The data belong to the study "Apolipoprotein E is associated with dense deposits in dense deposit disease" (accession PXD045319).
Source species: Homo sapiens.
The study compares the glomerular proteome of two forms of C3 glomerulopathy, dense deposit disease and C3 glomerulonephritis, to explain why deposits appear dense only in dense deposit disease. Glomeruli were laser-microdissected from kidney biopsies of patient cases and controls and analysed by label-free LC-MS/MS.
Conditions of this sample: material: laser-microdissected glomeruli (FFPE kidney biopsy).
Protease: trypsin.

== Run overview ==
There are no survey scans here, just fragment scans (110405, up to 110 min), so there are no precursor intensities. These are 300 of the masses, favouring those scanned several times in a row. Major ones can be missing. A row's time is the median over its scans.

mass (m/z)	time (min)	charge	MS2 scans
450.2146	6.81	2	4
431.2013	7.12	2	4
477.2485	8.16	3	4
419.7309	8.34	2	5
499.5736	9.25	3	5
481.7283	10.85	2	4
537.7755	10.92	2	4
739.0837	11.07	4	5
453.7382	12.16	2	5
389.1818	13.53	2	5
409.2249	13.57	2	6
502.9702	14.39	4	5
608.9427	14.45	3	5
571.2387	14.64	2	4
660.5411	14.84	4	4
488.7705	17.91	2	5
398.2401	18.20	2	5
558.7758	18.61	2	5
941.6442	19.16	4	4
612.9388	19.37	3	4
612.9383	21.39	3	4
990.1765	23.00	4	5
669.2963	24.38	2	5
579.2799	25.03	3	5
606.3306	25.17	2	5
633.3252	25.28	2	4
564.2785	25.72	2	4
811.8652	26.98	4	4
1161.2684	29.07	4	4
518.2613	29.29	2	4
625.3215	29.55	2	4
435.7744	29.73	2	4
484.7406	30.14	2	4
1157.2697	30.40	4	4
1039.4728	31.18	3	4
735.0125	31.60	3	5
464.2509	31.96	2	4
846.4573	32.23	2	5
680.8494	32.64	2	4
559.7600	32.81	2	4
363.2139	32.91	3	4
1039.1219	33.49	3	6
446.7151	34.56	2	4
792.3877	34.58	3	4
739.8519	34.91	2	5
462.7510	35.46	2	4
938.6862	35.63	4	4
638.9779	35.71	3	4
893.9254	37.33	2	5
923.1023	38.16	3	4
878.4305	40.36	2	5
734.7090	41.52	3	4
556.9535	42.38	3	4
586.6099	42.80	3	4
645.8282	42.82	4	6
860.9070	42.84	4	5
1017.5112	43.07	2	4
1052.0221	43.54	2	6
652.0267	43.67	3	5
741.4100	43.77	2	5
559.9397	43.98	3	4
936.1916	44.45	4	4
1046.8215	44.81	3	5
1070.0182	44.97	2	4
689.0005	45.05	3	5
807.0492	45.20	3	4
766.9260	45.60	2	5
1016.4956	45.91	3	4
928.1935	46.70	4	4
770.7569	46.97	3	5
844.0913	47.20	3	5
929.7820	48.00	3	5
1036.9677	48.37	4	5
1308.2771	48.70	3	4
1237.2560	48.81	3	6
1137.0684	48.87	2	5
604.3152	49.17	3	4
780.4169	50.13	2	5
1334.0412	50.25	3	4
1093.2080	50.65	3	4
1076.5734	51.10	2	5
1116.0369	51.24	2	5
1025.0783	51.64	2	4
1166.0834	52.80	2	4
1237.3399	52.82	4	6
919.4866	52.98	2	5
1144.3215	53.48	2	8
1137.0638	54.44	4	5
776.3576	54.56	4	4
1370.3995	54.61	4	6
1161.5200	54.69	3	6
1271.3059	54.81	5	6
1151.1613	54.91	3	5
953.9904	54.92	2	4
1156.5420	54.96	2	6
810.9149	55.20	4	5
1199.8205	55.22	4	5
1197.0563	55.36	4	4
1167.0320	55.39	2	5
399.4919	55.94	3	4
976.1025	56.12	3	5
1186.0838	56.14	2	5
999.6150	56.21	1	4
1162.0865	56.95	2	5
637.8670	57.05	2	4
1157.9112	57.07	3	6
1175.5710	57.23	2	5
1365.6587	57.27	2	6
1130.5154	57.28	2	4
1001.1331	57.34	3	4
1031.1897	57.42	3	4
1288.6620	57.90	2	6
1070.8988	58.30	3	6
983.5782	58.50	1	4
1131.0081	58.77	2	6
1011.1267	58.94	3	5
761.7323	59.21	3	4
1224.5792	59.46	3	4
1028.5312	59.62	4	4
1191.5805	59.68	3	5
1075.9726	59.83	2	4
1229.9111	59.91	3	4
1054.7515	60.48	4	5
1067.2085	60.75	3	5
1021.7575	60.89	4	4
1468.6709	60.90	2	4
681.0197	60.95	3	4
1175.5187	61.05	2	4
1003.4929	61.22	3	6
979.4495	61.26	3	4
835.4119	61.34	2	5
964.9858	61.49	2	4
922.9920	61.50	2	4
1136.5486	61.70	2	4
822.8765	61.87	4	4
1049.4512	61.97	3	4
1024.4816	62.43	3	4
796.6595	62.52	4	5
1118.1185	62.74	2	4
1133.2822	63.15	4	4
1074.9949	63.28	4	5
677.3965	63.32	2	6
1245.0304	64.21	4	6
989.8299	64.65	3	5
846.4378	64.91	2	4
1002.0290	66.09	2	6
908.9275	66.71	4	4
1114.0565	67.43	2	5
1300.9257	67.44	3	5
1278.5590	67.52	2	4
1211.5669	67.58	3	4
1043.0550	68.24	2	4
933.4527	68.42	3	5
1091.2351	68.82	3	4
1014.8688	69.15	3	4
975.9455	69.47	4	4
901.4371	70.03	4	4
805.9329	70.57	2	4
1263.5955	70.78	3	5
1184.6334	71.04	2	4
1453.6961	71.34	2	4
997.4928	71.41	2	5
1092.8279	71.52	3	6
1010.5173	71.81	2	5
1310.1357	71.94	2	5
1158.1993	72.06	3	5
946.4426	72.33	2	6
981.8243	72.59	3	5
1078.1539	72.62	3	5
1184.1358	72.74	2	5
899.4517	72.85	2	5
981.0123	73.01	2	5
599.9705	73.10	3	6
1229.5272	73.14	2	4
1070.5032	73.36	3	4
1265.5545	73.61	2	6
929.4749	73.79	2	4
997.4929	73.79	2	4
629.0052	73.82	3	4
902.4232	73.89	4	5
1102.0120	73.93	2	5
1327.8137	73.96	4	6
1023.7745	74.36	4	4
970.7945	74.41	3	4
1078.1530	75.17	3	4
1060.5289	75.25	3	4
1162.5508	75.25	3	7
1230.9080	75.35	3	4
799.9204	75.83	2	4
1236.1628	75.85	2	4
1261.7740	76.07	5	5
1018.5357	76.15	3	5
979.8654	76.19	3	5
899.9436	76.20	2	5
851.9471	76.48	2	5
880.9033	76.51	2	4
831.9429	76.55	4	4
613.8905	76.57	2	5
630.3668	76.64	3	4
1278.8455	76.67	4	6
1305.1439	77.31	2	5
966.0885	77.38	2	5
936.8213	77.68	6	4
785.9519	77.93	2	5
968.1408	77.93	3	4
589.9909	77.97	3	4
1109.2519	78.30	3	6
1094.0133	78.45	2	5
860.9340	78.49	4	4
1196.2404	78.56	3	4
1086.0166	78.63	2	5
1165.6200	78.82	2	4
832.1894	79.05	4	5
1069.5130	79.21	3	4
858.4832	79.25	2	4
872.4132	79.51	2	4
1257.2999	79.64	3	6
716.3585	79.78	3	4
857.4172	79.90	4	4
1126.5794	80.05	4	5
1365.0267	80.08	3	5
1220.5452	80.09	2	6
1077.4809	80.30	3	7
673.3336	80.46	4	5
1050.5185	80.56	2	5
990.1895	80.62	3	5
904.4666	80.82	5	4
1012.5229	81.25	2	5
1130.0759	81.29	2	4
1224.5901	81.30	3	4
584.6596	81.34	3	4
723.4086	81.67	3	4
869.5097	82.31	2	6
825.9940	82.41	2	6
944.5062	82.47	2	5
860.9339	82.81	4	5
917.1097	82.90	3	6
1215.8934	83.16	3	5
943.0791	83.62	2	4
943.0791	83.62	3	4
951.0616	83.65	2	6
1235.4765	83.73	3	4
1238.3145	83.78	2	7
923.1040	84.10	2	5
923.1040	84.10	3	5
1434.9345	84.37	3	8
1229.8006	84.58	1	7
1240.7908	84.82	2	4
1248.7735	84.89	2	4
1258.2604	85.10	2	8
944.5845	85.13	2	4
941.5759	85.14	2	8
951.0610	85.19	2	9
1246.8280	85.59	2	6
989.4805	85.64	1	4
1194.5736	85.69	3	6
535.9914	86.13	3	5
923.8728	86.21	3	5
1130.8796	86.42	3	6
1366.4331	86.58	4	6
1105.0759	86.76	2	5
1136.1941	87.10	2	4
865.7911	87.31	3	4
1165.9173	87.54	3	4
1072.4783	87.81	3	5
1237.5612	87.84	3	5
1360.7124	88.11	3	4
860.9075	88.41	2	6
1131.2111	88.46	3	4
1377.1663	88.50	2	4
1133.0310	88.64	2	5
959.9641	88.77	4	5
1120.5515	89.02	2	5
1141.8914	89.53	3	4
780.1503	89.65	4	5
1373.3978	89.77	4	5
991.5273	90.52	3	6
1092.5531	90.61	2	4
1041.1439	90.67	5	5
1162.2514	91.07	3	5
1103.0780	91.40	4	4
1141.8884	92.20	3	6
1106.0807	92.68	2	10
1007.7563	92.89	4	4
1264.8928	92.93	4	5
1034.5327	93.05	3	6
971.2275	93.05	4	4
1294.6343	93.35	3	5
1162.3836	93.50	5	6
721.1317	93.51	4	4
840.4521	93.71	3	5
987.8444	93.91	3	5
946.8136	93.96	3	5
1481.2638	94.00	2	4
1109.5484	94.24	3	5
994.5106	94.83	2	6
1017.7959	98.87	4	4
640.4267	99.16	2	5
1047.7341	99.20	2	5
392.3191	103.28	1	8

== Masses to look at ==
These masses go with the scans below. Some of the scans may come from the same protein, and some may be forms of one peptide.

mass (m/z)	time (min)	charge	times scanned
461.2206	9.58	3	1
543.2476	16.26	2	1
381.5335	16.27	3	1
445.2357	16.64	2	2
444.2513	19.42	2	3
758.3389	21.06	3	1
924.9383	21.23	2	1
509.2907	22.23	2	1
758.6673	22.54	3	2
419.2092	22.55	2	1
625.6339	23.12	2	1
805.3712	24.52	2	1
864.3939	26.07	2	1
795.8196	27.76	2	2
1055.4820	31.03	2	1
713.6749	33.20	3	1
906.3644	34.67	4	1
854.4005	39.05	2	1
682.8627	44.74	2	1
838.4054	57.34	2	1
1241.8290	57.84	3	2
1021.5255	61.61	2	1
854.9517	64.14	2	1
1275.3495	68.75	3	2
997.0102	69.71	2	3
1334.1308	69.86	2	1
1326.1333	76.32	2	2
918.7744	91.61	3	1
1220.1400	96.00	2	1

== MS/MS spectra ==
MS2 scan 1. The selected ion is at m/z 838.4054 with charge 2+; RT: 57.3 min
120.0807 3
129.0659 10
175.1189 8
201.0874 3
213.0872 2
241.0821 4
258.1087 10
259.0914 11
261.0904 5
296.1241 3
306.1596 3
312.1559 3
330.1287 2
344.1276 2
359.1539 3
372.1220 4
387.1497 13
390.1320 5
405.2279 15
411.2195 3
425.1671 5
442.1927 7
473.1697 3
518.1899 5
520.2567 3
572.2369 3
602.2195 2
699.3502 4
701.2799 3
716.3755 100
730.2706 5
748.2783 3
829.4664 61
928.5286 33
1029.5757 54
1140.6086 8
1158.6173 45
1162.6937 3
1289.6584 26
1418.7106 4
Fragment matches:
| m/z | ion |
|---|---|
| 175.1189 | y1 |
| 306.1596 | y2 |
| 405.2279 | y3 |
| 520.2567 | y4 |
| 716.3755 | y6 |
| 829.4664 | y7 |
| 928.5286 | y8 |
| 1029.5757 | y9 |
| 1158.6173 | y10 |
| 1289.6584 | y11 |
| 1418.7106 | y12 |
| 129.0659 | b2 |
| 258.1087 | b3 |
| 387.1497 | b4 |
| 518.1899 | b5 |
| 748.2783 | b7 |
| 699.3502 | y6-NH3 |
| 1140.6086 | y10-H2O |
| 730.2706 | b7-H2O |
| 359.1539 | a4 |
| 201.0874 | int. AE |
| 241.0821 | int. EE-H2O |
| 259.0914 | int. EE |
| 261.0904 | int. EM |
| 312.1559 | int. PVD |
| 330.1287 | int. AEE |
| 372.1220 | int. EEM-H2O |
| 390.1320 | int. EEM |
First choice: GAEEMETVIPVDVMR
Confidence in the match: 99%
Competing matches: none
From: Parkinson disease protein 7 (PARK7, Q99497)

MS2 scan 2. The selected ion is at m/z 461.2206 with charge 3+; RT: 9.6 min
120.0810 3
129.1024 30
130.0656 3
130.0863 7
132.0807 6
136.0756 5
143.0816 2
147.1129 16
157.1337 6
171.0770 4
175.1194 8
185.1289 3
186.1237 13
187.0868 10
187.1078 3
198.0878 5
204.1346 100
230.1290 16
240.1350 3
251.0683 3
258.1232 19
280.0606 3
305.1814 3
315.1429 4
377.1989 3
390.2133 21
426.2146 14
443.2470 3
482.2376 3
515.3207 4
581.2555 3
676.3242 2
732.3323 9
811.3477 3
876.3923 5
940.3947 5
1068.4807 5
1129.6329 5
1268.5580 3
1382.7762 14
Fragment matches:
| m/z | ion |
|---|---|
| 175.1194 | y1 |
| 377.1989 | y3 |
| 581.2555 | y5 |
| 811.3477 | y7 |
| 940.3947 | y8 |
| 1068.4807 | y9 |
| 1268.5580 | y11 |
| 185.1289 | b2 |
| 876.3923 | y8-CH4SO |
| 157.1337 | a2 |
First choice: LAEKEETGM(ox)AMR
Confidence in the match: 85%
Competing matches: none
From: Protein-glutamine gamma-glutamyltransferase 2 (TGM2, P21980)

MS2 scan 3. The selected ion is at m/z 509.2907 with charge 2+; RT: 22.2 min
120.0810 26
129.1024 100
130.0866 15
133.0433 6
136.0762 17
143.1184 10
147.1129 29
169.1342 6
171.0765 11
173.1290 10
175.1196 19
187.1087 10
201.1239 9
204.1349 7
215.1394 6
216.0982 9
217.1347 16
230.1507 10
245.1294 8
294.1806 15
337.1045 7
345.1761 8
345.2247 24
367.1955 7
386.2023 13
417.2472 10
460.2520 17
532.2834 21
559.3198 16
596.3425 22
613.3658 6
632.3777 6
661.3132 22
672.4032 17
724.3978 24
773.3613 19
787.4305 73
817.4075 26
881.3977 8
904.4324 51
Fragment matches:
| m/z | ion |
|---|---|
| 147.1129 | y1 |
| 294.1806 | y2 |
| 632.3777 | y5 |
| 386.2023 | b3 |
| 596.3425 | b5 |
| 724.3978 | b6 |
| 129.1024 | y1-H2O |
| 130.0866 | y1-NH3 |
| 120.0810 | imm. F |
First choice: K(me)ENPLQFK
Confidence in the match: 80%
Competing matches: KE(me)NPLQFK - 5%
These differ only in where the modification sits.
From: Ezrin (EZR, P15311) (or a close relative)

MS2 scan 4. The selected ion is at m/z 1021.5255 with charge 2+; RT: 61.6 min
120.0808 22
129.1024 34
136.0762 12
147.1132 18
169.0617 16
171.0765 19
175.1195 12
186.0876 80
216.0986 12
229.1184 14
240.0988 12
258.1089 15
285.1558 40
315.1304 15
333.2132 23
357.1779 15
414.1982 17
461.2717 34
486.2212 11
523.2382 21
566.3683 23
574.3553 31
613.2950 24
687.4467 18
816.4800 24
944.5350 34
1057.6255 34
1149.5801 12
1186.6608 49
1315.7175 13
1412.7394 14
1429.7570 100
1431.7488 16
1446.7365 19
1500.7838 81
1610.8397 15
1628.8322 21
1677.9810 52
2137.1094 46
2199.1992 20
Fragment matches:
| m/z | ion |
|---|---|
| 147.1132 | y1 |
| 333.2132 | y3 |
| 461.2717 | y4 |
| 574.3553 | y5 |
| 687.4467 | y6 |
| 816.4800 | y7 |
| 944.5350 | y8 |
| 1057.6255 | y9 |
| 1186.6608 | y10 |
| 1315.7175 | y11 |
| 1429.7570 | y12 |
| 1500.7838 | y13 |
| 1628.8322 | y14 |
| 186.0876 | b2 |
| 285.1558 | b3 |
| 414.1982 | b4 |
| 613.2950 | b6 |
| 129.1024 | y1-H2O |
| 1412.7394 | y12-NH3 |
| 1610.8397 | y14-H2O |
| 169.0617 | b2-NH3 |
| 216.0986 | int. QS |
| 229.1184 | int. VE |
| 240.0988 | int. EQ-H2O |
| 258.1089 | int. EQ |
| 315.1304 | int. ANQ(deam) |
| 357.1779 | int. QVE |
| 486.2212 | int. NQ(deam)EL |
First choice: GQVEQANQ(deam)ELQELIQSVK
Confidence in the match: 95%
Competing matches: none
From: Laminin subunit beta-2 (LAMB2, P55268)

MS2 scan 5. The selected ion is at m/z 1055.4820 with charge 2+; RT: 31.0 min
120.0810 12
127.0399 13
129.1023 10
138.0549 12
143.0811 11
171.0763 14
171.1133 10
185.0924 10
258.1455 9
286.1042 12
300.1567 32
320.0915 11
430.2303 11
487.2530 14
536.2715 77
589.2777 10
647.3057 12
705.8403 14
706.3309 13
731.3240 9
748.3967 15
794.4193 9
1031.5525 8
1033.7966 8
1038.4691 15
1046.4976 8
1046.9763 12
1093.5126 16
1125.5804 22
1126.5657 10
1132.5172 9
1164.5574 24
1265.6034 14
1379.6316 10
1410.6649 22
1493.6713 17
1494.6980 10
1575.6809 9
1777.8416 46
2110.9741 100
Fragment matches:
| m/z | ion |
|---|---|
| 536.2715 | y4 |
| 1093.5126 | y9 |
| 1164.5574 | y10 |
| 1265.6034 | y11 |
| 1379.6316 | y12 |
| 1493.6713 | y13 |
| 171.1133 | b2 |
| 300.1567 | b3 |
| 731.3240 | b6 |
| 129.1023 | y1-H2O |
| 258.1455 | y2-H2O |
| 647.3057 | y5-NH3 |
| 1046.9763 | precursor-NH3^2 |
First choice: LGEMWNNTAADDKQPYEK
Confidence in the match: 90%
Competing matches: none
From: High mobility group protein B1 (HMGB1, P09429)

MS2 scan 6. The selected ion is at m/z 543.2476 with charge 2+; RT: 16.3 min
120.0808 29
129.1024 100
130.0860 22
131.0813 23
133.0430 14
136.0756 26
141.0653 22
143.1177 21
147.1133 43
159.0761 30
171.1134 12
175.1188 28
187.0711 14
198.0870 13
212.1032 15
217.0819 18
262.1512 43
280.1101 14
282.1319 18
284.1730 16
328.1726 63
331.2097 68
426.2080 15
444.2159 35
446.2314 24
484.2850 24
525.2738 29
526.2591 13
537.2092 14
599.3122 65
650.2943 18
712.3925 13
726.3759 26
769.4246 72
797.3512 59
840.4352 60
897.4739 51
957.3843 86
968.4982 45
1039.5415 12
Fragment matches:
| m/z | ion |
|---|---|
| 175.1188 | y1 |
| 262.1512 | y2 |
| 537.2092 | y4 |
| 650.2943 | y5 |
| 797.3512 | y6 |
| 957.3843 | y7 |
| 120.0808 | imm. F |
| 133.0430 | imm. C(cam) |
First choice: KC(cam)FLC(cam)DSR
Confidence in the match: 85%
Competing matches: KC(cam)FIC(cam)DSR - 10%
I/L variants: identical fragment masses.
From: Laminin subunit beta-2 (LAMB2, P55268) (or a close relative)

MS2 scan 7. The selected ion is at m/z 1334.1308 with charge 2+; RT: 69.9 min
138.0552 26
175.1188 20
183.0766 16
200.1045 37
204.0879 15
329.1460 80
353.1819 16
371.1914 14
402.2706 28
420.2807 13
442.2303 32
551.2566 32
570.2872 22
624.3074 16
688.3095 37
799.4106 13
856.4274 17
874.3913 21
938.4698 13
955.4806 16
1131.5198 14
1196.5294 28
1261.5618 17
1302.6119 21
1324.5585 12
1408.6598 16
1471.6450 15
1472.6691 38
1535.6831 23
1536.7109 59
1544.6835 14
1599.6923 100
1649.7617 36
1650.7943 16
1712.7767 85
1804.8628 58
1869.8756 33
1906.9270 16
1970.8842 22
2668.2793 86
Fragment matches:
| m/z | ion |
|---|---|
| 551.2566 | y4 |
| 688.3095 | y5 |
| 874.3913 | y6 |
| 1324.5585 | y10 |
| 1471.6450 | y11 |
| 1599.6923 | y13 |
| 1712.7767 | y14 |
| 200.1045 | b2 |
| 329.1460 | b3 |
| 442.2303 | b4 |
| 570.2872 | b5 |
| 856.4274 | b8 |
| 955.4806 | b9 |
| 624.3074 | y5-CH4SO |
| 1131.5198 | y9-CH4SO |
| 1804.8628 | y16-CH4SO |
| 183.0766 | b2-NH3 |
| 938.4698 | b9-NH3 |
| 353.1819 | int. QEL-H2O |
| 371.1914 | int. QEL |
First choice: AQELQQTGVLGAFESSFWHM(ox)QEK
Confidence in the match: 99%
Competing matches: none
From: Laminin subunit beta-2 (LAMB2, P55268)

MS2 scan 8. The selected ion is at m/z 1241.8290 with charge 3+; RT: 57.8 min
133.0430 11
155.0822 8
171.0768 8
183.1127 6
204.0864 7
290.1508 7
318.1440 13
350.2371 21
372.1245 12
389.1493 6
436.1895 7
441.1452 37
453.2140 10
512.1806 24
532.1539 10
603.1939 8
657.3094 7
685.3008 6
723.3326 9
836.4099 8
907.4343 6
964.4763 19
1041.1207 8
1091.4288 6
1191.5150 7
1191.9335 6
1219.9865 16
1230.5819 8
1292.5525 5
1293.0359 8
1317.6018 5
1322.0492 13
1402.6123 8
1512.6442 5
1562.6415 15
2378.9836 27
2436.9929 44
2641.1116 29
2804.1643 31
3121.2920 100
Fragment matches:
| m/z | ion |
|---|---|
| 436.1895 | y3 |
| 723.3326 | y6 |
| 836.4099 | y7 |
| 964.4763 | y9 |
| 1230.5819 | y11 |
| 1317.6018 | y12 |
| 1091.4288 | y19^2 |
| 2436.9929 | y22 |
| 1292.5525 | y23^2 |
| 2641.1116 | y24 |
| 2804.1643 | y25 |
| 1512.6442 | y27^2 |
| 3121.2920 | y28 |
| 372.1245 | b3 |
| 532.1539 | b4 |
| 603.1939 | b5 |
| 155.0822 | int. PG |
| 318.1440 | int. PGY |
| 389.1493 | int. DLC(cam) |
| 685.3008 | int. PGYYGF |
| 133.0430 | imm. C(cam) |
First choice: C(pyrocam)DLC(cam)APGYYGFGPTGC(cam)QAC(cam)QC(cam)SHEGALSSLC(cam)EK
Confidence in the match: 40%
Competing matches: none
From: Laminin subunit beta-2 (LAMB2, P55268), if the peptide is right

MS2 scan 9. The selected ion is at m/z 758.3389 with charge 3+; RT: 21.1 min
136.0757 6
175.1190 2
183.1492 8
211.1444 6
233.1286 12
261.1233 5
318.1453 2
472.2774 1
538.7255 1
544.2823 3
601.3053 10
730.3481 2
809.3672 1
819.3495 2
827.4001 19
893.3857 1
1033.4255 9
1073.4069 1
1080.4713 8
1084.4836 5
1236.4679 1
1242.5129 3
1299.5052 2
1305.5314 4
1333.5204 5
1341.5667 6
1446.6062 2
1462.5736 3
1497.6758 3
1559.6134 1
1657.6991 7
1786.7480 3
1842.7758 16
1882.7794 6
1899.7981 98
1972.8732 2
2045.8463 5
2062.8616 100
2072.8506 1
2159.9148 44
Fragment matches:
| m/z | ion |
|---|---|
| 175.1190 | y1 |
| 544.2823 | y5 |
| 601.3053 | y6 |
| 730.3481 | y7 |
| 827.4001 | y8 |
| 1084.4836 | y10 |
| 1341.5667 | y12 |
| 1497.6758 | y13 |
| 1657.6991 | y14 |
| 893.3857 | y15^2 |
| 1842.7758 | y16 |
| 1899.7981 | y17 |
| 2062.8616 | y18 |
| 2159.9148 | y19 |
| 1080.4713 | y19^2 |
| 211.1444 | b2 |
| 1446.6062 | b12 |
| 1882.7794 | y17-NH3 |
| 2045.8463 | y18-NH3 |
| 183.1492 | a2 |
| 233.1286 | int. PY-CO |
| 261.1233 | int. PY |
| 318.1453 | int. PYG |
| 136.0757 | imm. Y |
First choice: LPYGGQC(cam)RPC(cam)PC(cam)PEGPGSQR
Confidence in the match: 99%
Competing matches: none
From: Laminin subunit beta-2 (LAMB2, P55268)

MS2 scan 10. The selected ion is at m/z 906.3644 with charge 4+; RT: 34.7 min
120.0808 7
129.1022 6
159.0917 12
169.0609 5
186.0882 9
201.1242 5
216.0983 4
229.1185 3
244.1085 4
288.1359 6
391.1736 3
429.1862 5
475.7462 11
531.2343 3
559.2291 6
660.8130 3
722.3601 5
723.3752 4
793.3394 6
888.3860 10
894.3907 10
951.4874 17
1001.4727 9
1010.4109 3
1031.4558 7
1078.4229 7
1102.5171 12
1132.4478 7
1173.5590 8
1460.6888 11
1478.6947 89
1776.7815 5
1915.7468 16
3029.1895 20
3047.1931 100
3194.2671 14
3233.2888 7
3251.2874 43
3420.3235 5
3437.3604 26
Fragment matches:
| m/z | ion |
|---|---|
| 793.3394 | y7 |
| 894.3907 | y8 |
| 1031.4558 | y9 |
| 1915.7468 | y17 |
| 3047.1931 | y26 |
| 3194.2671 | y27 |
| 3251.2874 | y28 |
| 3437.3604 | y29 |
| 186.0882 | b2 |
| 429.1862 | b4 |
| 3029.1895 | y26-H2O |
| 3233.2888 | y28-H2O |
| 3420.3235 | y29-NH3 |
| 169.0609 | b2-NH3 |
| 559.2291 | b5-NH3 |
| 216.0983 | int. NT |
| 244.1085 | int. WG |
| 120.0808 | imm. F |
| 159.0917 | imm. W |
First choice: GQWGFPSC(cam)RPC(cam)VC(cam)N(deam)GHADEC(cam)NTHTGAC(cam)LGC(cam)R
Confidence in the match: 65%
Competing matches: GQWGFPSC(cam)RPC(cam)VC(cam)NGHADEC(cam)N(deam)THTGAC(cam)LGC(cam)R - 10%
These differ only in where the modification sits.
From: Laminin subunit beta-2 (LAMB2, P55268), if the peptide is right

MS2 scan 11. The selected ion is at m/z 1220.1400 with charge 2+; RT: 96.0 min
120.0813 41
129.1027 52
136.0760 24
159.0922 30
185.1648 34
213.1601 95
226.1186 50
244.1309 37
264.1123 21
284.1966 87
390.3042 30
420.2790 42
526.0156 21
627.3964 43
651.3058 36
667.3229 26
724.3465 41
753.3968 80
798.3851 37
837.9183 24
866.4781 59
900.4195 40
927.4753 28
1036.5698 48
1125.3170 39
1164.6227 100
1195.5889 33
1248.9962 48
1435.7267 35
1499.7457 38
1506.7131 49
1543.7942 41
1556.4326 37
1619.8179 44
Fragment matches: nothing assigned
First choice: none found

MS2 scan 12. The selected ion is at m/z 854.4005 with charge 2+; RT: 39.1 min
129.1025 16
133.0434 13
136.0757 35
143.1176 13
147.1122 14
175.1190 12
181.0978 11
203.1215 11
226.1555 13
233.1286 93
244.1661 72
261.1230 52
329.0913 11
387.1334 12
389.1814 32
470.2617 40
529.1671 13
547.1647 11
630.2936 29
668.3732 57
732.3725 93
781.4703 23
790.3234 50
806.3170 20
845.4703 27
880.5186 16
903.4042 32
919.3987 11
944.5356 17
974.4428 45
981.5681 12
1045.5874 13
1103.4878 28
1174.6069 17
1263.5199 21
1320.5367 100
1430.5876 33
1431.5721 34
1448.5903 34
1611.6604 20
Fragment matches:
| m/z | ion |
|---|---|
| 175.1190 | y1 |
| 732.3725 | y6 |
| 845.4703 | y7 |
| 944.5356 | y8 |
| 1045.5874 | y9 |
| 1174.6069 | y10 |
| 668.3732 | y6-CH4SO |
First choice: GAEEM(ox)ETVIPVDVM(ox)R
Confidence in the match: 90%
Competing matches: none
From: Parkinson disease protein 7 (PARK7, Q99497)

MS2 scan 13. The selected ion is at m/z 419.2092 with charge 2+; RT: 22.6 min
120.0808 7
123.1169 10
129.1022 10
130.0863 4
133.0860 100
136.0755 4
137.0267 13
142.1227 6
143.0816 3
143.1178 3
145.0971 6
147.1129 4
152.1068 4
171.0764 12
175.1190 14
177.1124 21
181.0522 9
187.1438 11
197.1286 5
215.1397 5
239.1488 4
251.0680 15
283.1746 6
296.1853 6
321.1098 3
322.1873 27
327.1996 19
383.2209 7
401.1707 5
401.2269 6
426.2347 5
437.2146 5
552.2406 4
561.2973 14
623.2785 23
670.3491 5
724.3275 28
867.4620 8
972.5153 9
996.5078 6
Fragment matches:
| m/z | ion |
|---|---|
| 175.1190 | y1 |
| 322.1873 | y2 |
| 437.2146 | y3 |
| 552.2406 | y4 |
| 623.2785 | y5 |
| 724.3275 | y6 |
| 215.1397 | b2 |
| 197.1286 | b2-H2O |
| 187.1438 | a2 |
| 120.0808 | imm. F |
First choice: LTADDFR
Confidence in the match: 99%
Competing matches: none
From: Keratin, type I cytoskeletal 27 (KRT27, Q7Z3Y8) (or a close relative), a common contaminant

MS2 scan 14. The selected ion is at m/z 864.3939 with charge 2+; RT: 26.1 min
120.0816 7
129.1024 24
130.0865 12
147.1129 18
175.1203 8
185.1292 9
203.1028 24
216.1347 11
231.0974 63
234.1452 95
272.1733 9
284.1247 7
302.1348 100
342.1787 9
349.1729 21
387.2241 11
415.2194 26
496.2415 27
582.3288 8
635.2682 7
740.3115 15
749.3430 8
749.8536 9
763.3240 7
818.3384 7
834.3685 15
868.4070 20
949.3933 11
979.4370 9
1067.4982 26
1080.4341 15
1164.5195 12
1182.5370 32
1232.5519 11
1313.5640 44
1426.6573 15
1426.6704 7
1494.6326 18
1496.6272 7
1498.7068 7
Fragment matches:
| m/z | ion |
|---|---|
| 147.1129 | y1 |
| 234.1452 | y2 |
| 349.1729 | y3 |
| 496.2415 | y4 |
| 740.3115 | y6 |
| 868.4070 | y7 |
| 1067.4982 | y9 |
| 1182.5370 | y10 |
| 1313.5640 | y11 |
| 1426.6573 | y12 |
| 749.3430 | y13^2 |
| 231.0974 | b2 |
| 302.1348 | b3 |
| 415.2194 | b4 |
| 1232.5519 | b11 |
| 1494.6326 | b13 |
| 129.1024 | y1-H2O |
| 130.0865 | y1-NH3 |
| 216.1347 | y2-H2O |
| 979.4370 | y8-NH3 |
| 1164.5195 | y10-H2O |
| 284.1247 | b3-H2O |
| 203.1028 | a2 |
| 387.2241 | a4 |
| 185.1292 | int. AL |
| 120.0816 | imm. F |
First choice: TEALMDAQKEDFN(deam)SK
Confidence in the match: 99%
Competing matches: none
From: Laminin subunit beta-2 (LAMB2, P55268)

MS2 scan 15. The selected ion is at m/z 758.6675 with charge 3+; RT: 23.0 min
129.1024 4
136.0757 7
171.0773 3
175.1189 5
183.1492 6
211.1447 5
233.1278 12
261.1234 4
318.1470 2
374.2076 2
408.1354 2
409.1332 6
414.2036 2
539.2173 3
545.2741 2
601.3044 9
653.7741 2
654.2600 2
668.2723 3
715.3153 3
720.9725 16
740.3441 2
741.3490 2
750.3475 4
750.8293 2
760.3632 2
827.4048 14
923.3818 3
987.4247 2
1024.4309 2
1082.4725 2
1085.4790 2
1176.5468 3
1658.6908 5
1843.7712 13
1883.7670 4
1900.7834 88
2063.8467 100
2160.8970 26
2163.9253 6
Fragment matches:
| m/z | ion |
|---|---|
| 175.1189 | y1 |
| 601.3044 | y6 |
| 827.4048 | y8 |
| 414.2036 | y8^2 |
| 987.4247 | y9 |
| 1843.7712 | y16 |
| 1900.7834 | y17 |
| 2063.8467 | y18 |
| 2160.8970 | y19 |
| 720.9725 | y19^3 |
| 211.1447 | b2 |
| 374.2076 | b3 |
| 1883.7670 | y17-NH3 |
| 183.1492 | a2 |
| 233.1278 | int. PY-CO |
| 261.1234 | int. PY |
| 318.1470 | int. PYG |
| 136.0757 | imm. Y |
First choice: LPYGGQ(deam)C(cam)RPC(cam)PC(cam)PEGPGSQR
Confidence in the match: 35%
Competing matches: none
From: Laminin subunit beta-2 (LAMB2, P55268), if the peptide is right

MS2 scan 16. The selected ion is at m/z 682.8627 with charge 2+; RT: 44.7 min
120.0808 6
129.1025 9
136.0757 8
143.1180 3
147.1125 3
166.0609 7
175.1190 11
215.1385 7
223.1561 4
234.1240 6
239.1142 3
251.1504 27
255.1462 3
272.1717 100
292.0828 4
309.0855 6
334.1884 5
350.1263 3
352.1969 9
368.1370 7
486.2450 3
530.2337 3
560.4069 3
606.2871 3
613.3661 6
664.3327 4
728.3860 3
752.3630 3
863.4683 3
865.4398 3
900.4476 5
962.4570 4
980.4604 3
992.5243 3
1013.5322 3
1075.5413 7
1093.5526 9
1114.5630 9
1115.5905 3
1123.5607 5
Fragment matches:
| m/z | ion |
|---|---|
| 175.1190 | y1 |
| 272.1717 | y2 |
| 613.3661 | y5 |
| 728.3860 | y6 |
| 900.4476 | y8 |
| 1013.5322 | y9 |
| 1114.5630 | y10 |
| 251.1504 | b2 |
| 352.1969 | b3 |
| 752.3630 | b7 |
| 865.4398 | b8 |
| 1093.5526 | b10 |
| 255.1462 | y2-NH3 |
| 334.1884 | b3-H2O |
| 1075.5413 | b10-H2O |
| 223.1561 | a2 |
| 215.1385 | int. TL |
| 239.1142 | int. HT |
First choice: LHTLGDN(deam)LLDPR
Confidence in the match: 99%
Competing matches: none
From: Laminin subunit beta-2 (LAMB2, P55268)

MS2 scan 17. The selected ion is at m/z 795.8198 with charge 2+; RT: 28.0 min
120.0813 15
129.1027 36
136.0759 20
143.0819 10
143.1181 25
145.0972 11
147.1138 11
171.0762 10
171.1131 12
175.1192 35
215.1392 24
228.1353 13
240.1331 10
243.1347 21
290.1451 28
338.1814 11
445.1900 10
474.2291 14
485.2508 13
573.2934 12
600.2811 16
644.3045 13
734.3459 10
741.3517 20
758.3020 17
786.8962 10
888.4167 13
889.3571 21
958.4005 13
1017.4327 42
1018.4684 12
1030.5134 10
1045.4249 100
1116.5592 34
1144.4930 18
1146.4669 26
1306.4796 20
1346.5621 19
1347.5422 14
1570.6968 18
Fragment matches:
| m/z | ion |
|---|---|
| 175.1192 | y1 |
| 338.1814 | y2 |
| 485.2508 | y3 |
| 600.2811 | y4 |
| 889.3571 | y6 |
| 1146.4669 | y8 |
| 1306.4796 | y9 |
| 171.1131 | b2 |
| 445.1900 | b4 |
| 758.3020 | y11-H2O^2 |
| 143.1181 | a2 |
| 120.0813 | imm. F |
| 136.0759 | imm. Y |
First choice: GLNC(cam)EQC(cam)Q(deam)DFYR
Confidence in the match: 98%
Competing matches: none
From: Laminin subunit beta-2 (LAMB2, P55268)

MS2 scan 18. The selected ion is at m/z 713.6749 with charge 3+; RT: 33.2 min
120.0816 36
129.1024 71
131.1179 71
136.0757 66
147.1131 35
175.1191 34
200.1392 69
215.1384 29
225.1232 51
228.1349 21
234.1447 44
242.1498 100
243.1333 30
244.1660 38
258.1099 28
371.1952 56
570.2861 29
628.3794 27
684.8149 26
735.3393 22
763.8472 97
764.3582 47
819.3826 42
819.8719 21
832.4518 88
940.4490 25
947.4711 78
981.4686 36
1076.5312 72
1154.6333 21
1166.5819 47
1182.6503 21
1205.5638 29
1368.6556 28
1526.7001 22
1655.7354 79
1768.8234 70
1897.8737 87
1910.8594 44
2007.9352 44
Fragment matches:
| m/z | ion |
|---|---|
| 147.1131 | y1 |
| 234.1447 | y2 |
| 832.4518 | y7 |
| 947.4711 | y8 |
| 1076.5312 | y9 |
| 1205.5638 | y10 |
| 684.8149 | y11^2 |
| 735.3393 | y12^2 |
| 1526.7001 | y13 |
| 763.8472 | y13^2 |
| 1655.7354 | y14 |
| 1768.8234 | y15 |
| 1897.8737 | y16 |
| 242.1498 | b2 |
| 371.1952 | b3 |
| 129.1024 | y1-H2O |
| 819.8719 | y14-NH3^2 |
| 2007.9352 | y17-H2O |
| 225.1232 | b2-NH3 |
| 215.1384 | int. EL-CO |
| 243.1333 | int. EL |
| 258.1099 | int. QE |
| 136.0757 | imm. Y |
First choice: LQELEGTYEEN(deam)ERALESK
Confidence in the match: 99%
Competing matches: none
From: Laminin subunit beta-2 (LAMB2, P55268)

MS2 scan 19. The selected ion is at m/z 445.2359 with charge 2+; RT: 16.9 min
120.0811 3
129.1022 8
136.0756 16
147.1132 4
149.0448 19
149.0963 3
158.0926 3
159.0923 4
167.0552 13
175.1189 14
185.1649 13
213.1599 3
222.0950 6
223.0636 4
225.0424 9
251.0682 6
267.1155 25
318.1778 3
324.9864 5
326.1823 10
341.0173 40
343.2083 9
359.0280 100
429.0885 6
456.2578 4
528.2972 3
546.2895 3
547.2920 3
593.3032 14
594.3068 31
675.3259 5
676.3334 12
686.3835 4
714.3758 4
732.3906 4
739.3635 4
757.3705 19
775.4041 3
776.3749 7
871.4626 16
Fragment matches:
| m/z | ion |
|---|---|
| 175.1189 | y1 |
| 546.2895 | y4 |
| 675.3259 | y5 |
| 776.3749 | y6 |
| 158.0926 | y1-NH3 |
First choice: LTEEELR
Confidence in the match: 90%
Competing matches: none
From: Tropomodulin-1 (TMOD1, P28289) (or a close relative)

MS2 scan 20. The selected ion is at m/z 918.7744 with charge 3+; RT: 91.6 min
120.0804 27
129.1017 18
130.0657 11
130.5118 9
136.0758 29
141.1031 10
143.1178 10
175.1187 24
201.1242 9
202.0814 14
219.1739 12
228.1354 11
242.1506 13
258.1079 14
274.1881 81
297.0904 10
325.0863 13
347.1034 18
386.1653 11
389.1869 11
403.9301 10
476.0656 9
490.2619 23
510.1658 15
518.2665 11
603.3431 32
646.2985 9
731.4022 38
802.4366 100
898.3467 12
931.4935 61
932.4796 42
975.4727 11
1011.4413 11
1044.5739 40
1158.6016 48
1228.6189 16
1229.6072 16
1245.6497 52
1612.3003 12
Fragment matches:
| m/z | ion |
|---|---|
| 175.1187 | y1 |
| 274.1881 | y2 |
| 490.2619 | y4 |
| 603.3431 | y5 |
| 731.4022 | y6 |
| 802.4366 | y7 |
| 931.4935 | y8 |
| 1044.5739 | y9 |
| 1158.6016 | y10 |
| 1245.6497 | y11 |
| 510.1658 | b4 |
| 898.3467 | b7 |
| 1011.4413 | b8 |
| 1228.6189 | y11-NH3 |
| 201.1242 | int. IS |
| 202.0814 | int. SN |
| 228.1354 | int. NL |
| 242.1506 | int. LQ |
| 258.1079 | int. QE |
| 347.1034 | int. C(cam)GQ(deam) |
| 386.1653 | int. QEQ |
| 389.1869 | int. LQM(ox) |
| 136.0758 | imm. Y |
First choice: YC(cam)GQ(deam)LQM(ox)IQEQISNLEAQITDVR
Confidence in the match: 60%
Competing matches: none
From: Keratin, type I cytoskeletal 9 (KRT9, P35527) (or a close relative), a common contaminant, if the peptide is right

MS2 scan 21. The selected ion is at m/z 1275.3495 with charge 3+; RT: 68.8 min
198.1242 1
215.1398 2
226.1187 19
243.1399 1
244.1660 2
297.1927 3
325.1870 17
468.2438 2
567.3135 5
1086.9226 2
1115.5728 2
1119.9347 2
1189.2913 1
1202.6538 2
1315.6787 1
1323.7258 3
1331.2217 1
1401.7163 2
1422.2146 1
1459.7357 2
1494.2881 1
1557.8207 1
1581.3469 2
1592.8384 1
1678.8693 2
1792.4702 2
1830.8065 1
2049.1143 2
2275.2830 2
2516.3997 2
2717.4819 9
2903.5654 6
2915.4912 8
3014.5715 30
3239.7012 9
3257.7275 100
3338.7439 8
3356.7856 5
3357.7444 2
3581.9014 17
Fragment matches:
| m/z | ion |
|---|---|
| 244.1660 | y2 |
| 297.1927 | y5^2 |
| 1315.6787 | y12 |
| 2049.1143 | y19 |
| 2275.2830 | y21 |
| 1202.6538 | y22^2 |
| 1323.7258 | y24^2 |
| 2717.4819 | y25 |
| 2903.5654 | y26 |
| 3257.7275 | y29 |
| 3356.7856 | y30 |
| 3581.9014 | y32 |
| 468.2438 | b4 |
| 567.3135 | b5 |
| 3014.5715 | b27 |
| 3239.7012 | y29-H2O |
| 3338.7439 | y30-H2O |
| 215.1398 | a2 |
| 198.1242 | int. PQ-CO |
| 226.1187 | int. PQ |
| 325.1870 | int. PQV |
First choice: LEPQVPEQWAELELIVQRPGPVPAHSLC(cam)GHLVPK
Confidence in the match: 90%
Competing matches: none
From: Laminin subunit beta-2 (LAMB2, P55268)

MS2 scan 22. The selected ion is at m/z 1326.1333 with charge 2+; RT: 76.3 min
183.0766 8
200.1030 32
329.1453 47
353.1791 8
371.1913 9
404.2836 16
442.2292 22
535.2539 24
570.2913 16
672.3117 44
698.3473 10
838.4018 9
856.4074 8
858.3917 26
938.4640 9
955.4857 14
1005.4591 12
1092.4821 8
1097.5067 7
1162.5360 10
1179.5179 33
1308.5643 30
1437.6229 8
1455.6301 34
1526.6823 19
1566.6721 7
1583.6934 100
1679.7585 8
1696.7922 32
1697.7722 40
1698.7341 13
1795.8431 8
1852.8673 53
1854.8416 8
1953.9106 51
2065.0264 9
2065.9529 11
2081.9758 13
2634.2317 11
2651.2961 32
Relative to scan 7, this peptide measures about 15.99 Da lighter. Shared peaks include that scan's b2, b3, b4, b5, b8 and b9. Moved by the same mass: scan 7's y4 to 535.2539, y5 to 672.3117, y6 to 858.3917, y10 to 1308.5643, y11 to 1455.6301.
Fragment matches:
| m/z | ion |
|---|---|
| 535.2539 | y4 |
| 672.3117 | y5 |
| 858.3917 | y6 |
| 1005.4591 | y7 |
| 1092.4821 | y8 |
| 1179.5179 | y9 |
| 1308.5643 | y10 |
| 1455.6301 | y11 |
| 1526.6823 | y12 |
| 1583.6934 | y13 |
| 1696.7922 | y14 |
| 1795.8431 | y15 |
| 1852.8673 | y16 |
| 1953.9106 | y17 |
| 2081.9758 | y18 |
| 200.1030 | b2 |
| 329.1453 | b3 |
| 442.2292 | b4 |
| 570.2913 | b5 |
| 698.3473 | b6 |
| 856.4074 | b8 |
| 955.4857 | b9 |
| 1437.6229 | y11-H2O |
| 1566.6721 | y13-NH3 |
| 1679.7585 | y14-NH3 |
| 183.0766 | b2-NH3 |
| 838.4018 | b8-H2O |
| 938.4640 | b9-NH3 |
| 353.1791 | int. QEL-H2O |
| 371.1913 | int. QEL |
First choice: AQELQQTGVLGAFESSFWHMQEK
Confidence in the match: 99%
Competing matches: none
From: Laminin subunit beta-2 (LAMB2, P55268)

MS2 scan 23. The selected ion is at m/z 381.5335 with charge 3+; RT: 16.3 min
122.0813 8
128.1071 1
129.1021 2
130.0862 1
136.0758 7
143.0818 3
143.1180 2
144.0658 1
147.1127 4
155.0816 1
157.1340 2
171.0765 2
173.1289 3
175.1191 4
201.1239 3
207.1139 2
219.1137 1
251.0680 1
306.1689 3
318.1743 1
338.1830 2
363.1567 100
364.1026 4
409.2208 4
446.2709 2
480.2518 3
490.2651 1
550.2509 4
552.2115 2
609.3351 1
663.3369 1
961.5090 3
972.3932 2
Fragment matches:
| m/z | ion |
|---|---|
| 175.1191 | y1 |
| 338.1830 | y2 |
| 409.2208 | y3 |
| 490.2651 | y8^2 |
| 550.2509 | b4 |
| 663.3369 | b5 |
| 961.5090 | y8-H2O |
| 136.0758 | imm. Y |
First choice: YEK(me)DIAAYR
Confidence in the match: 50%
Competing matches: YE(me)KDIAAYR - 15%; YEKD(me)IAAYR - 10%
These differ only in where the modification sits.
From: High mobility group protein B1 (HMGB1, P09429) (or a close relative), if the peptide is right

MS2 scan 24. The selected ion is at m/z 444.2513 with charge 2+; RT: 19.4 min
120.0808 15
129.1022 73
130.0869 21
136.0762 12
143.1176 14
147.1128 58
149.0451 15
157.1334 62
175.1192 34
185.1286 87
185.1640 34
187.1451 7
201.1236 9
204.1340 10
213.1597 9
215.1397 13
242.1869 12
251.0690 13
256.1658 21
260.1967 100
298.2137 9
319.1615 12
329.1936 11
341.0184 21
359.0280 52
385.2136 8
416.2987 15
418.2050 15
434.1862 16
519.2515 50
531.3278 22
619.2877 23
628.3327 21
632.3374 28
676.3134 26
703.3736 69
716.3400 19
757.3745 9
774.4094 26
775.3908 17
Fragment matches:
| m/z | ion |
|---|---|
| 175.1192 | y1 |
| 418.2050 | y4 |
| 519.2515 | y5 |
| 632.3374 | y6 |
| 703.3736 | y7 |
| 774.4094 | y8 |
| 185.1286 | b2 |
| 256.1658 | b3 |
| 157.1334 | a2 |
First choice: LAALTAGDR
Confidence in the match: 99%
Competing matches: none
From: Carnitine O-palmitoyltransferase 1, liver isoform (CPT1A, P50416)

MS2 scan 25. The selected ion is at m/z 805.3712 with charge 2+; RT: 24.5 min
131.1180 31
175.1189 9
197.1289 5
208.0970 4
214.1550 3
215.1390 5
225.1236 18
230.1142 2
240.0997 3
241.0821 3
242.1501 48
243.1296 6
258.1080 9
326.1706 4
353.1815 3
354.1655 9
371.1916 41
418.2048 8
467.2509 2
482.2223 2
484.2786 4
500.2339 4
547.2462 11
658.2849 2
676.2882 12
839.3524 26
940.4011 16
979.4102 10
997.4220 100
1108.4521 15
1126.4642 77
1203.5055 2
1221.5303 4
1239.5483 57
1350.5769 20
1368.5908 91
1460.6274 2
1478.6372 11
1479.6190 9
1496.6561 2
Compared with scan 18, the neutral mass is about 529.28 Da lighter. Recurring here: that scan's b2 and b3. Moved by the same mass: scan 18's y8 to 418.2048 (y3 here), y9 to 547.2462 (y4 here), y10 to 676.2882 (y5 here), y13 to 997.4220 (y8 here), y14 to 1126.4642 (y9 here).
Fragment matches:
| m/z | ion |
|---|---|
| 175.1189 | y1 |
| 418.2048 | y3 |
| 547.2462 | y4 |
| 676.2882 | y5 |
| 839.3524 | y6 |
| 940.4011 | y7 |
| 997.4220 | y8 |
| 1126.4642 | y9 |
| 1239.5483 | y10 |
| 1368.5908 | y11 |
| 1496.6561 | y12 |
| 242.1501 | b2 |
| 371.1916 | b3 |
| 484.2786 | b4 |
| 658.2849 | y5-H2O |
| 979.4102 | y8-H2O |
| 1108.4521 | y9-H2O |
| 1221.5303 | y10-H2O |
| 1350.5769 | y11-H2O |
| 1478.6372 | y12-H2O |
| 1479.6190 | y12-NH3 |
| 225.1236 | b2-NH3 |
| 353.1815 | b3-H2O |
| 354.1655 | b3-NH3 |
| 467.2509 | b4-NH3 |
| 214.1550 | a2 |
| 230.1142 | int. QE-CO |
| 240.0997 | int. QE-H2O |
| 258.1080 | int. QE |
| 500.2339 | int. QELE |
First choice: LQELEGTYEENER
Confidence in the match: 99%
Competing matches: none
From: Laminin subunit beta-2 (LAMB2, P55268)

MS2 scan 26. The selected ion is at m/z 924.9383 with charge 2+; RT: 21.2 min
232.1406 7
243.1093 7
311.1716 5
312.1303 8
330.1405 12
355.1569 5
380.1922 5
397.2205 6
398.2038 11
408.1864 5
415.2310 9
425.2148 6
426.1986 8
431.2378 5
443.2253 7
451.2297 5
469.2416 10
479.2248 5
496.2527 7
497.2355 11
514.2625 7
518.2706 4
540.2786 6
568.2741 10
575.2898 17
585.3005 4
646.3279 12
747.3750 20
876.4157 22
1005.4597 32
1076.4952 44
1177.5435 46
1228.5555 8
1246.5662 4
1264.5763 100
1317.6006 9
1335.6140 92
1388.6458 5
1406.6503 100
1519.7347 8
Fragment matches:
| m/z | ion |
|---|---|
| 232.1406 | y2 |
| 431.2378 | y4 |
| 518.2706 | y5 |
| 575.2898 | y6 |
| 646.3279 | y7 |
| 747.3750 | y8 |
| 876.4157 | y9 |
| 1005.4597 | y10 |
| 1076.4952 | y11 |
| 1177.5435 | y12 |
| 1264.5763 | y13 |
| 1335.6140 | y14 |
| 1406.6503 | y15 |
| 1519.7347 | y16 |
| 243.1093 | b3 |
| 330.1405 | b4 |
| 443.2253 | b5 |
| 514.2625 | b6 |
| 585.3005 | b7 |
| 1246.5662 | y13-H2O |
| 1317.6006 | y14-H2O |
| 1388.6458 | y15-H2O |
| 312.1303 | b4-H2O |
| 425.2148 | b5-H2O |
| 426.1986 | b5-NH3 |
| 496.2527 | b6-H2O |
| 497.2355 | b6-NH3 |
| 568.2741 | b7-NH3 |
| 415.2310 | a5 |
First choice: AGNSLAASTAEETAGSAQGR
Confidence in the match: 99%
Competing matches: none
From: Laminin subunit beta-2 (LAMB2, P55268)

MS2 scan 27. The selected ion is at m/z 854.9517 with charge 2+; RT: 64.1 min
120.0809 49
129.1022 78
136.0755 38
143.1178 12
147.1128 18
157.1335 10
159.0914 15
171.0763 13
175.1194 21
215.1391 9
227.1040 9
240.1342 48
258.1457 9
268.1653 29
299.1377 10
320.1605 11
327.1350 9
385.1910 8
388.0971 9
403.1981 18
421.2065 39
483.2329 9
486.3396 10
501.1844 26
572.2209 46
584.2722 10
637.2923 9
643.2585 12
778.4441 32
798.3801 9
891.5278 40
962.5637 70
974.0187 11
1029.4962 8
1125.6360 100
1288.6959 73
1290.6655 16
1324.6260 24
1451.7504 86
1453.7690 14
Fragment matches:
| m/z | ion |
|---|---|
| 175.1194 | y1 |
| 486.3396 | y4 |
| 778.4441 | y6 |
| 891.5278 | y7 |
| 962.5637 | y8 |
| 1125.6360 | y9 |
| 1288.6959 | y10 |
| 1451.7504 | y11 |
| 258.1457 | b2 |
| 421.2065 | b3 |
| 584.2722 | b4 |
| 240.1342 | b2-H2O |
| 403.1981 | b3-H2O |
| 299.1377 | int. YY-CO |
| 327.1350 | int. YY |
| 136.0755 | imm. Y |
First choice: EKYYYALYELVVR
Confidence in the match: 99%
Competing matches: none
From: Laminin subunit beta-2 (LAMB2, P55268)

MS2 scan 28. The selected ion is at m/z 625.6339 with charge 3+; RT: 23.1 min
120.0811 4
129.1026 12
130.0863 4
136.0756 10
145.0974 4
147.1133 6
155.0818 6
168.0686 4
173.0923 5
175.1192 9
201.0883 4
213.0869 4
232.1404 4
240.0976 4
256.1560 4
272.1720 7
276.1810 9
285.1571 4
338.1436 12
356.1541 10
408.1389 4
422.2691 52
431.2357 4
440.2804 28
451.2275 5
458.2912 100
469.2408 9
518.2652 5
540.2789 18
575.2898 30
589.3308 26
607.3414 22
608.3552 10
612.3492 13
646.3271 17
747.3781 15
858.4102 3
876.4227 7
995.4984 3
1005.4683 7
Compared with scan 26, the neutral mass is about 26.02 Da heavier. The peaks in common include that scan's y2, y4, y5, y6, y7, y8, y9 and y10. Shifted by that mass: that scan's b4 to 356.1541, b5 to 469.2408, b6 to 540.2789.
Fragment matches:
| m/z | ion |
|---|---|
| 175.1192 | y1 |
| 232.1404 | y2 |
| 431.2357 | y4 |
| 518.2652 | y5 |
| 575.2898 | y6 |
| 646.3271 | y7 |
| 747.3781 | y8 |
| 876.4227 | y9 |
| 1005.4683 | y10 |
| 155.0818 | b2 |
| 356.1541 | b4 |
| 469.2408 | b5 |
| 540.2789 | b6 |
| 858.4102 | y9-H2O |
| 338.1436 | b4-H2O |
| 451.2275 | b5-H2O |
First choice: (+26)-AGNSLAASTAEETAGSAQGR
Confidence in the match: 85%
Competing matches: none
From: Laminin subunit beta-2 (LAMB2, P55268)

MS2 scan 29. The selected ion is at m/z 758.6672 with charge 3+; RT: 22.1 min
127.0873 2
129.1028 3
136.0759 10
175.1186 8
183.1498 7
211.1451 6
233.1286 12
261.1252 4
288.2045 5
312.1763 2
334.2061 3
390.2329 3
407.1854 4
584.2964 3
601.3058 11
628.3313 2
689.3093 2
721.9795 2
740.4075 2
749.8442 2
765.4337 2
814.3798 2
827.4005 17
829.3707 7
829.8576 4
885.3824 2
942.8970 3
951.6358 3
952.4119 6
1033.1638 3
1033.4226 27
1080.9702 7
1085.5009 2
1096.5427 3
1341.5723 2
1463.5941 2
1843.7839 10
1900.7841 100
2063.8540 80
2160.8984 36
Against scan 9, this peptide measures about 0.98 Da heavier. Recurring here: scan 9's b2, y1, y6, y8 and y12. Moved by the same mass, divided by the ion's charge: scan 9's y16 to 1843.7839, y17 to 1900.7841, y18 to 2063.8540, y19 to 2160.8984, y19^2 to 1080.9702.
Fragment matches:
| m/z | ion |
|---|---|
| 175.1186 | y1 |
| 601.3058 | y6 |
| 827.4005 | y8 |
| 1341.5723 | y12 |
| 1843.7839 | y16 |
| 1900.7841 | y17 |
| 2063.8540 | y18 |
| 2160.8984 | y19 |
| 1080.9702 | y19^2 |
| 211.1451 | b2 |
| 942.8970 | b17^2 |
| 183.1498 | a2 |
| 233.1286 | int. PY-CO |
| 261.1252 | int. PY |
| 136.0759 | imm. Y |
First choice: LPYGGQ(deam)C(cam)RPC(cam)PC(cam)PEGPGSQR
Confidence in the match: 85%
Competing matches: none
From: Laminin subunit beta-2 (LAMB2, P55268)

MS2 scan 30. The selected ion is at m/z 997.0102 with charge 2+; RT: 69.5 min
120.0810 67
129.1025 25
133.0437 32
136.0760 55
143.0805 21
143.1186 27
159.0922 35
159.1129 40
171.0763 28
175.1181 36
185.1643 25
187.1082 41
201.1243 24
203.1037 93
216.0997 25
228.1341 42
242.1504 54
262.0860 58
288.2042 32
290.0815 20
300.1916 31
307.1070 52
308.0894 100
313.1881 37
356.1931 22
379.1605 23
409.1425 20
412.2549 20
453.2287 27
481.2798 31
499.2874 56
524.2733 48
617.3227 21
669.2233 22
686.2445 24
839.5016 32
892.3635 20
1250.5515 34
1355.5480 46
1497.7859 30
Fragment matches:
| m/z | ion |
|---|---|
| 308.0894 | y2 |
| 409.1425 | y3 |
| 686.2445 | y5 |
| 187.1082 | b2 |
| 300.1916 | b3 |
| 499.2874 | b5 |
| 839.5016 | b8 |
| 290.0815 | y2-H2O |
| 669.2233 | y5-NH3 |
| 1250.5515 | y10-NH3 |
| 481.2798 | b5-H2O |
| 159.1129 | a2 |
| 313.1881 | int. LQA |
| 356.1931 | int. NLQ |
| 379.1605 | int. YNT |
| 412.2549 | int. VLQA |
| 133.0437 | imm. C(cam) |
| 136.0760 | imm. Y |
First choice: SVLQAINLQVQIYNTC(cam)Q(deam)
Confidence in the match: 80%
Competing matches: SVLQAINLQVQIYN(deam)TC(cam)Q - 5%
These differ only in where the modification sits.
From: Laminin subunit beta-2 (LAMB2, P55268)

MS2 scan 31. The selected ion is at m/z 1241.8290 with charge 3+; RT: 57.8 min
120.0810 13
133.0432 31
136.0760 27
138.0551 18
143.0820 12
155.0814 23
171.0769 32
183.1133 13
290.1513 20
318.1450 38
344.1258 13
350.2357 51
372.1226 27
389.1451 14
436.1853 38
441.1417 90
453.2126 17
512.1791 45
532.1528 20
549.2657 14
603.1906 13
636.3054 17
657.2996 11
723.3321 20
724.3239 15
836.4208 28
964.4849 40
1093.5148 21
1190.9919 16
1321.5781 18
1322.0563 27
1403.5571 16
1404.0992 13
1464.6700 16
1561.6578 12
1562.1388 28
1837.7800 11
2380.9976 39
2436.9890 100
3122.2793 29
Fragment matches:
| m/z | ion |
|---|---|
| 436.1853 | y3 |
| 549.2657 | y4 |
| 636.3054 | y5 |
| 723.3321 | y6 |
| 836.4208 | y7 |
| 964.4849 | y9 |
| 1093.5148 | y10 |
| 2436.9890 | y22 |
| 372.1226 | b3 |
| 532.1528 | b4 |
| 603.1906 | b5 |
| 344.1258 | a3 |
| 318.1450 | int. PGY |
| 120.0810 | imm. F |
| 133.0432 | imm. C(cam) |
| 136.0760 | imm. Y |
First choice: C(pyrocam)DLC(cam)APGYYGFGPTGC(cam)QAC(cam)QC(cam)SHEGALSSLC(cam)EK
Confidence in the match: 40%
Competing matches: none
From: Laminin subunit beta-2 (LAMB2, P55268), if the peptide is right

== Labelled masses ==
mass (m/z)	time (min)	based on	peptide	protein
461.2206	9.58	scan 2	LAEKEETGM(ox)AMR	TGM2
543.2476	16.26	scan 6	KC(cam)FLC(cam)DSR	LAMB2 (or a close relative)
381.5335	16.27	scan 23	YEK(me)DIAAYR (uncertain)	HMGB1 (or a close relative), if the peptide is right
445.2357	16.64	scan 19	LTEEELR	TMOD1 (or a close relative)
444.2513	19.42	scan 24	LAALTAGDR	CPT1A
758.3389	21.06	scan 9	LPYGGQC(cam)RPC(cam)PC(cam)PEGPGSQR	LAMB2
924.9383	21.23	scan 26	AGNSLAASTAEETAGSAQGR	LAMB2
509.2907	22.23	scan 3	K(me)ENPLQFK (site uncertain)	EZR (or a close relative)
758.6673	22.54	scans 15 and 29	LPYGGQ(deam)C(cam)RPC(cam)PC(cam)PEGPGSQR	LAMB2
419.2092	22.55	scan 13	LTADDFR	KRT27 (or a close relative), a contaminant
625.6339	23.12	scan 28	(+26)-AGNSLAASTAEETAGSAQGR	LAMB2
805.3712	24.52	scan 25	LQELEGTYEENER	LAMB2
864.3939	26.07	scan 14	TEALMDAQKEDFN(deam)SK	LAMB2
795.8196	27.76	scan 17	GLNC(cam)EQC(cam)Q(deam)DFYR	LAMB2
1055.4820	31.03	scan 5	LGEMWNNTAADDKQPYEK	HMGB1
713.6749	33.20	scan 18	LQELEGTYEEN(deam)ERALESK	LAMB2
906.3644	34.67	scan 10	GQWGFPSC(cam)RPC(cam)VC(cam)N(deam)GHADEC(cam)NTHTGAC(cam)LGC(cam)R (uncertain)	LAMB2, if the peptide is right
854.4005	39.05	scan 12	GAEEM(ox)ETVIPVDVM(ox)R	PARK7
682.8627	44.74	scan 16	LHTLGDN(deam)LLDPR	LAMB2
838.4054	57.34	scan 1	GAEEMETVIPVDVMR	PARK7
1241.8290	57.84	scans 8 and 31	C(pyrocam)DLC(cam)APGYYGFGPTGC(cam)QAC(cam)QC(cam)SHEGALSSLC(cam)EK (only a guess)	LAMB2, if the peptide is right
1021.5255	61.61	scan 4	GQVEQANQ(deam)ELQELIQSVK	LAMB2
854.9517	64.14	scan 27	EKYYYALYELVVR	LAMB2
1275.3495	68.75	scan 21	LEPQVPEQWAELELIVQRPGPVPAHSLC(cam)GHLVPK	LAMB2
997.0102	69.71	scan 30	SVLQAINLQVQIYNTC(cam)Q(deam) (site uncertain)	LAMB2
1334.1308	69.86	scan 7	AQELQQTGVLGAFESSFWHM(ox)QEK	LAMB2
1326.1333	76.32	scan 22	AQELQQTGVLGAFESSFWHMQEK	LAMB2
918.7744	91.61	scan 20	YC(cam)GQ(deam)LQM(ox)IQEQISNLEAQITDVR (uncertain)	KRT9 (or a close relative), a contaminant, if the peptide is right
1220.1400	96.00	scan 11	no label	-

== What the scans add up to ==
- Scans 4, 6, 7, 9, 14, 16, 17, 18, 21, 22, 25, 26, 27, 28, 29 and 30: 13 peptides of Laminin subunit beta-2 (LAMB2, P55268). These scans cover residues 87-94, 252-263, 268-280, 318-329, 627-660, 918-937, 1215-1237, 1368-1382, 1503-1520, 1675-1694, 1752-1769 and 1782-1798 of its 1798 residues. 1 of the peptides could also come from a close relative. Scans 8, 10, 15 and 31 may belong here too.